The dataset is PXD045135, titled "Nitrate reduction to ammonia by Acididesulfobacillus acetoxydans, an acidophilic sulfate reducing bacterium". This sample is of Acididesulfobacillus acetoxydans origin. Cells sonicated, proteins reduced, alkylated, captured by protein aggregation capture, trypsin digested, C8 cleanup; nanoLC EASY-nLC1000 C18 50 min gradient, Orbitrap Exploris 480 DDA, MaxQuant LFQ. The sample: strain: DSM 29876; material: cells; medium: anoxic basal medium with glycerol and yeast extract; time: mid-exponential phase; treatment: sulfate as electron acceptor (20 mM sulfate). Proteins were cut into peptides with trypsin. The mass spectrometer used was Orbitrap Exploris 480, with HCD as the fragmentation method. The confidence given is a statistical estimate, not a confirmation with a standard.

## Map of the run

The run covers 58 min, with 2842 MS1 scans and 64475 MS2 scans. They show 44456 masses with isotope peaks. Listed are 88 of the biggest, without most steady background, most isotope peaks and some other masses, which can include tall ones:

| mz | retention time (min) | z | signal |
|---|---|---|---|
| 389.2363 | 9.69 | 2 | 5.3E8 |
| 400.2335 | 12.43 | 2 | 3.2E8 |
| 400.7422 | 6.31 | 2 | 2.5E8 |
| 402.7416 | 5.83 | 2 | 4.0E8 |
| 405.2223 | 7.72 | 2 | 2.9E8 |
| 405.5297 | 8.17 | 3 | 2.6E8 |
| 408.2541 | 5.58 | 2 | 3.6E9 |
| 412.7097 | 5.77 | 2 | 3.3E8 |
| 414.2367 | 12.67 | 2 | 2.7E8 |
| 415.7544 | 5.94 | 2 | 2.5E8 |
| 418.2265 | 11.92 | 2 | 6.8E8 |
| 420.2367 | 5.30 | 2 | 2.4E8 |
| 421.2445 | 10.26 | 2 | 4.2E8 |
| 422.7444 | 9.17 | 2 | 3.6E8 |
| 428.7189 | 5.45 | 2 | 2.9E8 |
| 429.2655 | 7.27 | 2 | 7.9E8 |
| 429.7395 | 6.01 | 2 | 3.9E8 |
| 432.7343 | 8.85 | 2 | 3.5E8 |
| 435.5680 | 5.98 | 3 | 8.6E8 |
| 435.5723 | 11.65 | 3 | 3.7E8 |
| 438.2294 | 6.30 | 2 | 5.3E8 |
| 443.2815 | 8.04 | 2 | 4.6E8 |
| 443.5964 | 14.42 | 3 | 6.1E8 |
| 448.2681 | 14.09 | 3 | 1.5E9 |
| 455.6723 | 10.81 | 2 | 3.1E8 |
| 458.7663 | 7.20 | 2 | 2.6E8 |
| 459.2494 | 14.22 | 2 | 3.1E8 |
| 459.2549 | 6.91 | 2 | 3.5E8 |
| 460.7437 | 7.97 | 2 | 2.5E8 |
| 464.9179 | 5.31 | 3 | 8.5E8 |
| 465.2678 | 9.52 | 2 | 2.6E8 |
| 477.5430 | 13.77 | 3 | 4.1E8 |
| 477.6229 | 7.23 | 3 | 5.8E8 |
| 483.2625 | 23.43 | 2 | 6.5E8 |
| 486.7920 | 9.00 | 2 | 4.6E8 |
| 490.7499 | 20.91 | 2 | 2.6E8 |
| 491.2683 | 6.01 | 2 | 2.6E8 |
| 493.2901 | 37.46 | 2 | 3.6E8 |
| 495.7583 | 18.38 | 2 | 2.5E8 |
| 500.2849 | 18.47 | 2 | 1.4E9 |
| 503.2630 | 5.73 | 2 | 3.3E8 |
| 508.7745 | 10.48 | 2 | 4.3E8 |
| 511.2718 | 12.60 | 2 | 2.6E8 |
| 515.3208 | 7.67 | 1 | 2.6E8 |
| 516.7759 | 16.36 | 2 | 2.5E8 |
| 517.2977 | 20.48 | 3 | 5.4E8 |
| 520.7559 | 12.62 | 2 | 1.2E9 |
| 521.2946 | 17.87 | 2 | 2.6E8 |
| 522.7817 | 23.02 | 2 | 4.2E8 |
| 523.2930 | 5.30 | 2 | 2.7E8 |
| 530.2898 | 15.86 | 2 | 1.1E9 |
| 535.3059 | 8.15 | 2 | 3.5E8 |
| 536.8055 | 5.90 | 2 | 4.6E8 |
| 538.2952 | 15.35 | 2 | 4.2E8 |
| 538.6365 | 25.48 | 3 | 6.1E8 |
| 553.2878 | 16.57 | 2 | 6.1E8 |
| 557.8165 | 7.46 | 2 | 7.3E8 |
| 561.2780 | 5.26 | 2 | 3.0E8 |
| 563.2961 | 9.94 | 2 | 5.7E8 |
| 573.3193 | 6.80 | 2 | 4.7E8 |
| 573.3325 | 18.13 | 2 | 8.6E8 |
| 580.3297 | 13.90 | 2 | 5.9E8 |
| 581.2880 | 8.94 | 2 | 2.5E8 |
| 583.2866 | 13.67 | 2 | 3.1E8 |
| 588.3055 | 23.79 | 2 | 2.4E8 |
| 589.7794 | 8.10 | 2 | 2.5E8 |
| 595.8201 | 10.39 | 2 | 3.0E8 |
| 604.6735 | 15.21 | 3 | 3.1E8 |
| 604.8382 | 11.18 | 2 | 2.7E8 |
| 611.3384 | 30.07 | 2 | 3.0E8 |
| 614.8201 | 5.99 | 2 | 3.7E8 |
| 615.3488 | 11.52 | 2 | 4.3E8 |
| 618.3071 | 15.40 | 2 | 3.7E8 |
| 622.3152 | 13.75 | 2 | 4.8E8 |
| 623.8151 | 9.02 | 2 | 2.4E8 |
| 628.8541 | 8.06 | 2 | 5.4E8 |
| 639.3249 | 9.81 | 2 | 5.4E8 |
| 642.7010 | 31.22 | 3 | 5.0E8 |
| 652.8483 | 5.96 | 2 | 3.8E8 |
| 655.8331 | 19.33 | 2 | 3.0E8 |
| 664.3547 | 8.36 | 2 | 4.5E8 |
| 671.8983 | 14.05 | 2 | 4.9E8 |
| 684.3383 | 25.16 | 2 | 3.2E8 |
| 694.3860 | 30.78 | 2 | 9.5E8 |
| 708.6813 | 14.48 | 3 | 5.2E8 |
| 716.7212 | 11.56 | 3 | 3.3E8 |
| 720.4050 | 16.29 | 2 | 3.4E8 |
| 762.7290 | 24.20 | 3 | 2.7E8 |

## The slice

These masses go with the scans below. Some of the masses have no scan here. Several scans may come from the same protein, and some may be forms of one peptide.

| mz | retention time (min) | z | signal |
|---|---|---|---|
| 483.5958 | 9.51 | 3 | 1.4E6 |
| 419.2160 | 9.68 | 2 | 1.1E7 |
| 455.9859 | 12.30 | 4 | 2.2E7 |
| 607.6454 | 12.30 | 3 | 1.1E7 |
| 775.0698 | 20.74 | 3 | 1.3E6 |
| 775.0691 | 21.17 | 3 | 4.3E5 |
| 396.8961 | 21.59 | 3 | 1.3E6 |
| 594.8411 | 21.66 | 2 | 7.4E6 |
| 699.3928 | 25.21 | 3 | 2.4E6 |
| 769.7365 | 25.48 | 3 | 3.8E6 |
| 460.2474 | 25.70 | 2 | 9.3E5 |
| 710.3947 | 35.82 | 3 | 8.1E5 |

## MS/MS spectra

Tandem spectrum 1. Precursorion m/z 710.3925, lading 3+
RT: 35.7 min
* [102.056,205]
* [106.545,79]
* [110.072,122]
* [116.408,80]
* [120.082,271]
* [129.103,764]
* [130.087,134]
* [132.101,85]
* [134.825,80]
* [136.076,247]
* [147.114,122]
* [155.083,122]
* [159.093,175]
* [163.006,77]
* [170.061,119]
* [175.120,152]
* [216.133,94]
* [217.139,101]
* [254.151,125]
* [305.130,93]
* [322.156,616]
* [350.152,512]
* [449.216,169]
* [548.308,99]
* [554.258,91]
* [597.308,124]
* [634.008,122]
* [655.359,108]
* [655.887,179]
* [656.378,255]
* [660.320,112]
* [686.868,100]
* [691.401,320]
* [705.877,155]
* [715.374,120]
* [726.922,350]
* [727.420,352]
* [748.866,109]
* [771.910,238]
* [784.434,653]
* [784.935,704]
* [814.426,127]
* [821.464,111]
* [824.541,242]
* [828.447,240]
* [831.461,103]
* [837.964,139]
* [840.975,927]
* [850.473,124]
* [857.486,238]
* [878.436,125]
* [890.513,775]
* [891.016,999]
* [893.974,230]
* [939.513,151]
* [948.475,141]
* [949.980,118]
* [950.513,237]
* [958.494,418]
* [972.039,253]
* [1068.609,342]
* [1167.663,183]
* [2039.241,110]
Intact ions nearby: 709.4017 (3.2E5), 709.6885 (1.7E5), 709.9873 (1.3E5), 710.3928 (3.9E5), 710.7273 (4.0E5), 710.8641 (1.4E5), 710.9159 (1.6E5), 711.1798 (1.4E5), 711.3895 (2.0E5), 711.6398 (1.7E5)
Fragment matches: imm E 102.056; imm Y 136.076; imm W 159.093; y1 175.120; a2 322.156; b2 350.152; b3 449.216; y13++ 655.887; y14++ 691.401; y15++ 726.922; y15++ isotope 727.420; y16++ 784.434; y16++ isotope 784.935; y17++ 840.975; y18++ 890.513; y18++ isotope 891.016; y19++ 972.039
Possible peptides:
1. WYVIDAAGLPLGRVATEAAR - 90%
Protein: Large ribosomal subunit protein uL13 (rplM, A0A8S0XVB5)

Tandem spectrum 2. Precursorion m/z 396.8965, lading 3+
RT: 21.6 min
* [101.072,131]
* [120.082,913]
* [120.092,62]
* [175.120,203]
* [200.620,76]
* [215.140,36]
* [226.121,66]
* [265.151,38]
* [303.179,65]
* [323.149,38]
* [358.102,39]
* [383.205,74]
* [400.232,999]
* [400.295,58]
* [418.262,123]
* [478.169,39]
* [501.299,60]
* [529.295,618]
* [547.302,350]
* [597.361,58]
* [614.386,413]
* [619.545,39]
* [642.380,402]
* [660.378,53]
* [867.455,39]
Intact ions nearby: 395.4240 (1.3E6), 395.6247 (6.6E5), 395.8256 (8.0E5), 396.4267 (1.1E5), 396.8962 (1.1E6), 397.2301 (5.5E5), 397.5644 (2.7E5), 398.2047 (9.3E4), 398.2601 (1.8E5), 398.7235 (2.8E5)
Fragment matches: imm Q 101.072; imm F 120.082; y1 175.120; y3++ 200.620; int. PQ 226.121; b4++ 265.151; y2 303.179; y3-NH3 383.205; y3 400.232; a4 501.299; b4 529.295; y4 547.302; a5 614.386; b5 642.380
Possible peptides:
1. RLMQIFPQR - 99%
Protein: Large ribosomal subunit protein uL13 (rplM, A0A8S0XVB5)

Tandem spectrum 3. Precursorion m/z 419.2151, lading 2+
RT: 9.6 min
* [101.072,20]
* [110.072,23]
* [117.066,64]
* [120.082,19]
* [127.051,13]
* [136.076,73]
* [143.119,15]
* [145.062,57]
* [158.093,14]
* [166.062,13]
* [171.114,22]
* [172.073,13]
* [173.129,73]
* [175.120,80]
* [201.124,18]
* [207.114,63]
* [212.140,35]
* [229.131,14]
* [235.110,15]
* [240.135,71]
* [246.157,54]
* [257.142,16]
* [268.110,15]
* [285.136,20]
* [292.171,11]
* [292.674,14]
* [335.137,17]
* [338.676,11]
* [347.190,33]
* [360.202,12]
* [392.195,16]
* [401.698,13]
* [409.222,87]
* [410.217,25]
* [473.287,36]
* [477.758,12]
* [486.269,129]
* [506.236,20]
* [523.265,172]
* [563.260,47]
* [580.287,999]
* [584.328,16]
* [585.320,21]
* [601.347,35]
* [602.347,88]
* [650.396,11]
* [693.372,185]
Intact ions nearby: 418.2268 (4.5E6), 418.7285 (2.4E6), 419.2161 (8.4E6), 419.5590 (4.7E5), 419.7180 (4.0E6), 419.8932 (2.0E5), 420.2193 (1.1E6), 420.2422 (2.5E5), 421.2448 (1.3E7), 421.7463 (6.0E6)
Fragment matches: a2 117.066; b2-H2O 127.051; imm Y 136.076; int. LG-CO 143.119; b2 145.062; y1-NH3 158.093; int. LG 171.114; int. GN 172.073; int. SL-CO 173.129; y1 175.120; int. SL 201.124; int. YA-CO 207.114; y2-NH3 229.131; int. YA 235.110; b3-H2O 240.135; y2 246.157; int. GNY 335.137; y6-NH3++ 338.676; y6++ 347.190; y3-NH3 392.195; y3 409.222; y4-NH3 506.236; y4 523.265; y5-NH3 563.260; y5 580.287; y6 693.372
Possible peptides:
1. GSLGNYAR - 99%
Protein: Coat F domain (DEACI_2870, A0A8S0XYI2)

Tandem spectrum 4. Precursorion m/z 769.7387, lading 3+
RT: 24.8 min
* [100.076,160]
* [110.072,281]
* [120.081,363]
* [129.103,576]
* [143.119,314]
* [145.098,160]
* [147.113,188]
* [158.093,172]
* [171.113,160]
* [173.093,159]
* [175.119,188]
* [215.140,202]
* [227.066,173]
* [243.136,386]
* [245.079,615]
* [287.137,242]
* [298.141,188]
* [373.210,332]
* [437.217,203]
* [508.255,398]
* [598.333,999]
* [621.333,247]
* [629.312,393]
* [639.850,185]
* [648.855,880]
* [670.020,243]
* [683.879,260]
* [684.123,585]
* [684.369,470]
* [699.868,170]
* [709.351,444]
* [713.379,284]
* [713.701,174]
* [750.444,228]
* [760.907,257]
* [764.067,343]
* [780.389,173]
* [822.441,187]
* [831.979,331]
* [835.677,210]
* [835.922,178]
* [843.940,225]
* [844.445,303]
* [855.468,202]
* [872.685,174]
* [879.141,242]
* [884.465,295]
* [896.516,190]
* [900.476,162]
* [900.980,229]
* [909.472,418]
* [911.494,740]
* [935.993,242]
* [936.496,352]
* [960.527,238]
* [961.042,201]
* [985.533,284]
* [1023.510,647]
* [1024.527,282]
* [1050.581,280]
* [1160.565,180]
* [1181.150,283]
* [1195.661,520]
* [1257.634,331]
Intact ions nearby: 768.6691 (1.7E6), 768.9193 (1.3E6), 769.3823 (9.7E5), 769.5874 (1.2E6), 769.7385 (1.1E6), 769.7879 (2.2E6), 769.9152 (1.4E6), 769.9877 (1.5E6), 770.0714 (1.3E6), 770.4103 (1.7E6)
Fragment matches: imm H 110.072; imm F 120.081; a2 143.119; y1-NH3 158.093; b2 171.113; y1 175.119; b4 437.217; b5 508.255; b6 621.333; y11++ 629.312; y18+++ 670.020; b13++ 699.868; y6 709.351; p-NH3+++ 764.067; y7 822.441; y15++ 843.940; y15++ isotope 844.445; y16++ 900.476; y16++ isotope 900.980; y8 909.472; y17++ 935.993; y17++ isotope 936.496; y9 1023.510; b10 1050.581; y10 1160.565; y11 1257.634
Possible peptides:
1. AVEHAIKGMLPHNSLGAQMFR - 99%
Protein: Large ribosomal subunit protein uL13 (rplM, A0A8S0XVB5)

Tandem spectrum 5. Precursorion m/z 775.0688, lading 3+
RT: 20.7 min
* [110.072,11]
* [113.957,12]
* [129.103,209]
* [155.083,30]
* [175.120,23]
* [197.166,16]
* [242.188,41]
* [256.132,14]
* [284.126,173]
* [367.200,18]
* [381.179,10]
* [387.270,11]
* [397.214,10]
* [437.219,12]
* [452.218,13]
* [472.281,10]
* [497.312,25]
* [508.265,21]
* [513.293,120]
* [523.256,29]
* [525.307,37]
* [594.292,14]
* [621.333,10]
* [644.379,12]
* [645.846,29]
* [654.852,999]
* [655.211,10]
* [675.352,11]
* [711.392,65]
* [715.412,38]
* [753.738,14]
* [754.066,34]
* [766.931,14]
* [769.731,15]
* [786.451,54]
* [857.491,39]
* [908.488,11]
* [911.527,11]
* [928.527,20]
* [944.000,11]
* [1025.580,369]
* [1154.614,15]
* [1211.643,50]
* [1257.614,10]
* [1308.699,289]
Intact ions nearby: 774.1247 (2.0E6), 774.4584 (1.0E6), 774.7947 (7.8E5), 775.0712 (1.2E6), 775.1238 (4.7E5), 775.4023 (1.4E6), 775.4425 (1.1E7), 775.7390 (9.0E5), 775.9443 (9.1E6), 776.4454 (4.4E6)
Against scan 4, the neutral mass is about 15.99 Da heavier. The peaks in common include scan 4's b4, b5, b6, y1 and y11. Moved by the same mass, divided by the ion's charge: that scan's y16++ to 908.488, y17++ to 944.000, y18+++ to 675.352.
Fragment matches: imm H 110.072; y1 175.120; b4 437.219; b5 508.265; b6 621.333; y18+++ 675.352; p-CH4SO+++ 753.738; p-CH4SO+++ isotope 754.066; y16++ 908.488; y17++ 944.000; y11 1257.614
Possible peptides:
1. AVEHAIKGM[Oxidation]LPHNSLGAQMFR - 85%
2. AVEHAIKGMLPHNSLGAQM[Oxidation]FR - 5%
Protein: Large ribosomal subunit protein uL13 (rplM, A0A8S0XVB5)
Probably co-isolated: KIPGEPAAAAQELVR, 2+, precursor 775.44. Ions: b2 242.188; b5 525.307; y5 644.379; y6 715.412; y7 786.451; y8 857.491; y9 928.527; y10 1025.580; y12 1211.643; y13 1308.699

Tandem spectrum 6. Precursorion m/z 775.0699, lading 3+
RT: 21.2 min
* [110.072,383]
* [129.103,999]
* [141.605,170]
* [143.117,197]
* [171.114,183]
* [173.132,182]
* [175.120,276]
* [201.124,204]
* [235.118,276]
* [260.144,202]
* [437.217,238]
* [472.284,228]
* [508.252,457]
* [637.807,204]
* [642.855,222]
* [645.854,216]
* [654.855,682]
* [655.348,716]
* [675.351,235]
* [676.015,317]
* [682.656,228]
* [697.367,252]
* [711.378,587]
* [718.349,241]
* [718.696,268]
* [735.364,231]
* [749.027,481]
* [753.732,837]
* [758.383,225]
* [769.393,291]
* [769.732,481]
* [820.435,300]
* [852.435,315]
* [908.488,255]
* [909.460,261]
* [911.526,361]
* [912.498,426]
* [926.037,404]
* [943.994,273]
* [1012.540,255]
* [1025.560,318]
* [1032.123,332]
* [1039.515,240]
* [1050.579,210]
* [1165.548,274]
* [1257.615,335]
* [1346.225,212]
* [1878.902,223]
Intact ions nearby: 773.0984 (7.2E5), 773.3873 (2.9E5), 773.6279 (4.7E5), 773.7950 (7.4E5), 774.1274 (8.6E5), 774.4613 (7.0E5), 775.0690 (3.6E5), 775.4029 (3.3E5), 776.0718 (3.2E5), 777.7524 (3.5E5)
The same precursor as scan 5. A modification may sit on another residue here, which would move the fragments between the two sites. Recurring here: that scan's b4, b5, y1, y16++, y17++ and y18+++.
Fragment matches: imm H 110.072; a2 143.117; b2 171.114; y1 175.120; y3++ 235.118; b4 437.217; b5 508.252; b12++ 642.855; y18+++ 675.351; p-CH4SO+++ 753.732; p-NH3+++ 769.393; p-NH3+++ isotope 769.732; y16++ 908.488; y17++ 943.994; y18++ 1012.540; y9 1039.515; b10 1050.579
Possible peptides:
1. AVEHAIKGMLPHNSLGAQM[Oxidation]FR - 70%
2. AVEHAIKGM[Oxidation]LPHNSLGAQMFR - 20%
Protein: Large ribosomal subunit protein uL13 (rplM, A0A8S0XVB5)

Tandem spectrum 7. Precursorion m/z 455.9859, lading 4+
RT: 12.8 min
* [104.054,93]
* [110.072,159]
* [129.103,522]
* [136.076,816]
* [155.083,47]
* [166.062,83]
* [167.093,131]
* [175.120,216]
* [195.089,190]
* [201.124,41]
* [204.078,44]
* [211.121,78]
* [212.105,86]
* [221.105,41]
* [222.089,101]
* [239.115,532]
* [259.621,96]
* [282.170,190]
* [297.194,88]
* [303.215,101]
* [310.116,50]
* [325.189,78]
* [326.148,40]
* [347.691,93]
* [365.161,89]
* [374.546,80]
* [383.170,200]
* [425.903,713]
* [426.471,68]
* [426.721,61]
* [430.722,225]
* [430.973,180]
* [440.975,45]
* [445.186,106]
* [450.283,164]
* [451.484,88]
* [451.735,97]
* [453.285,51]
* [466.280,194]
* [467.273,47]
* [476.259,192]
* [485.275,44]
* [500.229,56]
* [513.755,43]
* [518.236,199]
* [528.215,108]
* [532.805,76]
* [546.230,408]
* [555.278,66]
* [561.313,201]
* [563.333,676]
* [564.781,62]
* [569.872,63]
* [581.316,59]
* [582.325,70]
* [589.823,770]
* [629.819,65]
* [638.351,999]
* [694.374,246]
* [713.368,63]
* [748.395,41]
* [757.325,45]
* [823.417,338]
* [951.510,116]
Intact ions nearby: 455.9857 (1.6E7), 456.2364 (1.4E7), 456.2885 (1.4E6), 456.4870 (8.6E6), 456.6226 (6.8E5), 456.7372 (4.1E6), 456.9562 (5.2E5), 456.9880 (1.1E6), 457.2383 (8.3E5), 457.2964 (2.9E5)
Fragment matches: imm M 104.054; imm H 110.072; imm Y 136.076; int. PG 155.083; y1 175.120; a2 211.121; int. PGG 212.105; b2-H2O 221.105; b2 239.115; y4++ 282.170; y2 303.215; int. PGGL 325.189; b3 326.148; y5++ 347.691; b4-H2O 365.161; y9+++ 374.546; b4 383.170; y11+++ 425.903; y15++++ 430.722; y15++++ isotope 430.973; int. HSGY 445.186; p-H2O++++ 451.484; p-H2O++++ isotope 451.735; int. PGGLK 453.285; y3 466.280; y7++ 476.259; a5 518.236; y8++ 532.805; b5 546.230; b11-H2O++ 555.278; y9++ 561.313; y4 563.333; y10-NH3++ 581.316; int. PGGLKE 582.325; y10++ 589.823; y11++ 638.351; y5 694.374; y13++ 748.395; b8 757.325; y6 823.417; y7 951.510
Possible peptides:
1. THSGYPGGLKEMPYKR - 99%
Protein: Large ribosomal subunit protein uL13 (rplM, A0A8S0XVB5)

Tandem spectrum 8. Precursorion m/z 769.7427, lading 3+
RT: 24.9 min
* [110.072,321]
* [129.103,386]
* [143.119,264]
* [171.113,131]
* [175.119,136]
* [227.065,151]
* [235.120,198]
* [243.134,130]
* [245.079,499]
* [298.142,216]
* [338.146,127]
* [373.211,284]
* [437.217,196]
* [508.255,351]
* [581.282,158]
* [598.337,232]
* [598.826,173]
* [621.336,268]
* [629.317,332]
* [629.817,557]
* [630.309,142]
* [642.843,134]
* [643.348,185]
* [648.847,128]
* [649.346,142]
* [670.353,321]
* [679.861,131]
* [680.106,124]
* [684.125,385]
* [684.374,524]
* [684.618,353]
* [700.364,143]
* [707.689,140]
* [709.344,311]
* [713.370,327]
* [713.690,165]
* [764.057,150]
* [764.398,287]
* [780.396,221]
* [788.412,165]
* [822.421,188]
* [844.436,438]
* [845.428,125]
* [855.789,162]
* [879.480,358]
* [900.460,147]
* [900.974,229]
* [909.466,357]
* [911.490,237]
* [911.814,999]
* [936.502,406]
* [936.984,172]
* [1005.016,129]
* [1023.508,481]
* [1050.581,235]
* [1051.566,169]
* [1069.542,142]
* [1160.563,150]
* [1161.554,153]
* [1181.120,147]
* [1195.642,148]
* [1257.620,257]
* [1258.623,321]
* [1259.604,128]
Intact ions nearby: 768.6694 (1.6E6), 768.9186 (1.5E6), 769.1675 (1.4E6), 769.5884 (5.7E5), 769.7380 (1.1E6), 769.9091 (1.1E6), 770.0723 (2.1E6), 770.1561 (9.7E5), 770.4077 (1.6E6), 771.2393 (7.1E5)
The same precursor as scan 4 and at about the same time. The peaks in common include scan 4's y1, y6, y8, y9, y10, y11, y11++ and y16++.
Fragment matches: imm H 110.072; a2 143.119; b2 171.113; y1 175.119; int. EHA 338.146; b4 437.217; b5 508.255; y4 581.282; b6 621.336; y11++ 629.317; b12++ 642.843; b12++ isotope 643.348; y6 709.344; p-NH3+++ 764.057; p-NH3+++ isotope 764.398; y7 822.421; y16++ 900.460; y8 909.466; y9 1023.508; b10 1050.581; y10 1160.563; y11 1257.620; y11 isotope 1258.623
Possible peptides:
1. AVEHAIKGMLPHNSLGAQMFR - 99%
Protein: Large ribosomal subunit protein uL13 (rplM, A0A8S0XVB5)

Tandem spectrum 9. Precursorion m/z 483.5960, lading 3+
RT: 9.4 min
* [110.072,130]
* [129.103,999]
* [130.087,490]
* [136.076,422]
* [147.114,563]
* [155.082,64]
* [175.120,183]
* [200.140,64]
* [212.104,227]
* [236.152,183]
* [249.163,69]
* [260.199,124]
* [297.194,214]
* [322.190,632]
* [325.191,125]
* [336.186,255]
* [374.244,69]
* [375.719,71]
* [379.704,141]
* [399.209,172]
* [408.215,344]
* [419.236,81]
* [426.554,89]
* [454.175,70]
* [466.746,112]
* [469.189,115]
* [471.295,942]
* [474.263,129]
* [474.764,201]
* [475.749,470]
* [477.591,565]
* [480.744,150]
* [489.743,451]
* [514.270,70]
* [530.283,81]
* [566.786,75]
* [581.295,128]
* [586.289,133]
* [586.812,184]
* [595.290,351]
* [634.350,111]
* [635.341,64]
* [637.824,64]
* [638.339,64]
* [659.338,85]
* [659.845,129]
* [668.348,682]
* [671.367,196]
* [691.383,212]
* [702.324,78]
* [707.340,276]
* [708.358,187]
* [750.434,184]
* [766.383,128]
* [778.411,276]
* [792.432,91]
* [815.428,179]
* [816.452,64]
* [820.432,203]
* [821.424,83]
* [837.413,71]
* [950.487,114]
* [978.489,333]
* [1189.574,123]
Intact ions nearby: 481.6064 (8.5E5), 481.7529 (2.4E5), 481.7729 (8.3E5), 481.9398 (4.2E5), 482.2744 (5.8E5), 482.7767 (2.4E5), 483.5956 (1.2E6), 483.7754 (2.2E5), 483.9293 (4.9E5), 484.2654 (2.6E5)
Fragment matches: imm H 110.072; y1-H2O 129.103; y1-NH3 130.087; imm Y 136.076; y1 147.114; int. PG 155.082; int. PGG 212.104; y5++ 236.152; a2 249.163; y2 260.199; int. PGGL 325.191; b5++ 336.186; y4 374.244; b6++ 379.704; b7-H2O++ 399.209; b7++ 408.215; y5 471.295; p-H2O+++ 477.591; b8-H2O++ 480.744; b8++ 489.743; b10++ 566.786; b11-H2O++ 586.289; y11++ 586.812; b11++ 595.290; y6 634.350; y12-H2O++ 659.338; y12-NH3++ 659.845; y12++ 668.348; b5 671.367; y7 691.383; y8 778.411; b7 815.428; a8 950.487; b8 978.489; b11 1189.574
Possible peptides:
1. IYRTHSGYPGGLK - 99%
Protein: Large ribosomal subunit protein uL13 (rplM, A0A8S0XVB5)

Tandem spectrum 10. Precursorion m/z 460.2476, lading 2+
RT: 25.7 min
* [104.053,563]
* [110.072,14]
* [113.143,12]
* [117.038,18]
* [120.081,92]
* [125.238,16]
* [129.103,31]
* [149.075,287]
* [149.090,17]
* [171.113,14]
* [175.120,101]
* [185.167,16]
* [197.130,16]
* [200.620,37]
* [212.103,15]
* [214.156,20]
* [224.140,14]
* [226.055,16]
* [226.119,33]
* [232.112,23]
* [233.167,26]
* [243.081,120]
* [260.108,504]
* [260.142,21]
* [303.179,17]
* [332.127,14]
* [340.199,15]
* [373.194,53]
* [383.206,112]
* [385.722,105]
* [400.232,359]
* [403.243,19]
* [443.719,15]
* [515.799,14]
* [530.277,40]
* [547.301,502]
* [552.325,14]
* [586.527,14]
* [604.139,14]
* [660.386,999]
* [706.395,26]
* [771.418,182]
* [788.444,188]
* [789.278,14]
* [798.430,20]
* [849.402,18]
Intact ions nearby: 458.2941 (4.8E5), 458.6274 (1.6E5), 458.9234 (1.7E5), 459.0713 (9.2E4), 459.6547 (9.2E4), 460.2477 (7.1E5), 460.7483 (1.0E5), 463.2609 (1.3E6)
Relative to scan 2, the neutral mass is about 269.19 Da lighter. Shared peaks include scan 2's y1, y2, y3 and y4. Shifted by that mass: that scan's b4 to 260.108 (b2 here), b5 to 373.194 (b3 here).
Fragment matches: imm M 104.053; imm F 120.081; y1 175.120; int. PQ 226.119; a2 232.112; b2-NH3 243.081; b2 260.108; y2 303.179; b3 373.194; y3-NH3 383.206; y3 400.232; y4-NH3 530.277; y4 547.301; y5 660.386; y6-NH3 771.418; y6 788.444
Possible peptides:
1. MQIFPQR - 99%
Protein: Large ribosomal subunit protein uL13 (rplM, A0A8S0XVB5)

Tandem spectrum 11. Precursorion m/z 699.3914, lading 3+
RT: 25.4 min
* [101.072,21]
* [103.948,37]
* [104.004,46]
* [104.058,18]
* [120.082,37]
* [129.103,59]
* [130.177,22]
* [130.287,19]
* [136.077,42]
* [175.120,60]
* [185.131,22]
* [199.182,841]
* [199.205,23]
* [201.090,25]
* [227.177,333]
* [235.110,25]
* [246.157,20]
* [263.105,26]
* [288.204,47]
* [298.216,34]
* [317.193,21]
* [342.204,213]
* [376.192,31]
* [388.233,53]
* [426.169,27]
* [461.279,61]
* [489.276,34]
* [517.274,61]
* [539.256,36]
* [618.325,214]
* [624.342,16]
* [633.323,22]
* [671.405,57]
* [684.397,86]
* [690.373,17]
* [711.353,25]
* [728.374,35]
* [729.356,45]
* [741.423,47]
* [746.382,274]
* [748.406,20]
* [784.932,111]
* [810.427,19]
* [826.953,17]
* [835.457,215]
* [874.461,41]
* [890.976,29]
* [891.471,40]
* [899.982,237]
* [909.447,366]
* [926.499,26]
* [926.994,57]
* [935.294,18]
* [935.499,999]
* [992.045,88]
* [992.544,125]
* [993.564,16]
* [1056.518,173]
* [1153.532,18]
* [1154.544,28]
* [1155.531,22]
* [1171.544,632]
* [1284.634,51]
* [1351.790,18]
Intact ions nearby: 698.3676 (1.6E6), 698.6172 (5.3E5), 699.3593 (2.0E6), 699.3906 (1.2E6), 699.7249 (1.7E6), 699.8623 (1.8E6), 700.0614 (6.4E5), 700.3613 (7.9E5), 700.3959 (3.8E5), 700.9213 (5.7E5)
Fragment matches: imm Q 101.072; y1 175.120; int. IA 185.131; a2 199.182; int. AE 201.090; b2 227.177; y2 288.204; b3 298.216; y11++ 684.397; y12++ 741.423; y13++ 784.932; y14-NH3++ 826.953; y14++ 835.457; y15-H2O++ 890.976; y15-NH3++ 891.471; y15++ 899.982; y16-H2O++ 926.499; y16-NH3++ 926.994; y16++ 935.499; y17++ 992.045; y17++ isotope 992.544
Possible peptides:
1. IIAETSNPNLRQTLQEIR - 99%
Protein: Coat F domain (DEACI_2870, A0A8S0XYI2)
Probably co-isolated: IIDFYQTEAAAR, 2+, precursor 699.36. Ions: y2 246.157; y3 317.193; b3 342.204; y4 388.233; b4 489.276; y5 517.274; y6 618.325; y7 746.382; y8 909.447; y9 1056.518; y10 1171.544; y11 1284.634

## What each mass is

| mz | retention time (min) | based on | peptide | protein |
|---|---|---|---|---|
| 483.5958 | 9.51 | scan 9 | IYRTHSGYPGGLK | rplM |
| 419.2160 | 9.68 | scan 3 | GSLGNYAR | Coat F domain (A0A8S0XYI2) |
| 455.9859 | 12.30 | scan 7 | THSGYPGGLKEMPYKR | rplM |
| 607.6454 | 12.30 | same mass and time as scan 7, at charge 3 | THSGYPGGLKEMPYKR | rplM |
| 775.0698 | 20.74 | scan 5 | AVEHAIKGM[Oxidation]LPHNSLGAQMFR (site uncertain) | rplM |
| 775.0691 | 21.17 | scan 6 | AVEHAIKGMLPHNSLGAQM[Oxidation]FR (site uncertain) | rplM |
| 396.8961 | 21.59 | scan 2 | RLMQIFPQR | rplM |
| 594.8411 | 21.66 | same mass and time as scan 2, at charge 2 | RLMQIFPQR | rplM |
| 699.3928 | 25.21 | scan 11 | IIAETSNPNLRQTLQEIR | Coat F domain (A0A8S0XYI2) |
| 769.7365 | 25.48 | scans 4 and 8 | AVEHAIKGMLPHNSLGAQMFR | rplM |
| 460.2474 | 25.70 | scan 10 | MQIFPQR | rplM |
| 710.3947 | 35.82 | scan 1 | WYVIDAAGLPLGRVATEAAR | rplM |

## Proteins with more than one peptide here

- Scans 1, 2, 4, 5, 6, 7, 8, 9 and 10: 6 peptides of Large ribosomal subunit protein uL13 (rplM, A0A8S0XVB5). These scans cover residues 15-34 and 73-120 of its 150 residues.
- Scans 3 and 11: 2 peptides of Coat F domain (DEACI_2870, A0A8S0XYI2). These scans cover residues 16-41 of its 82 residues.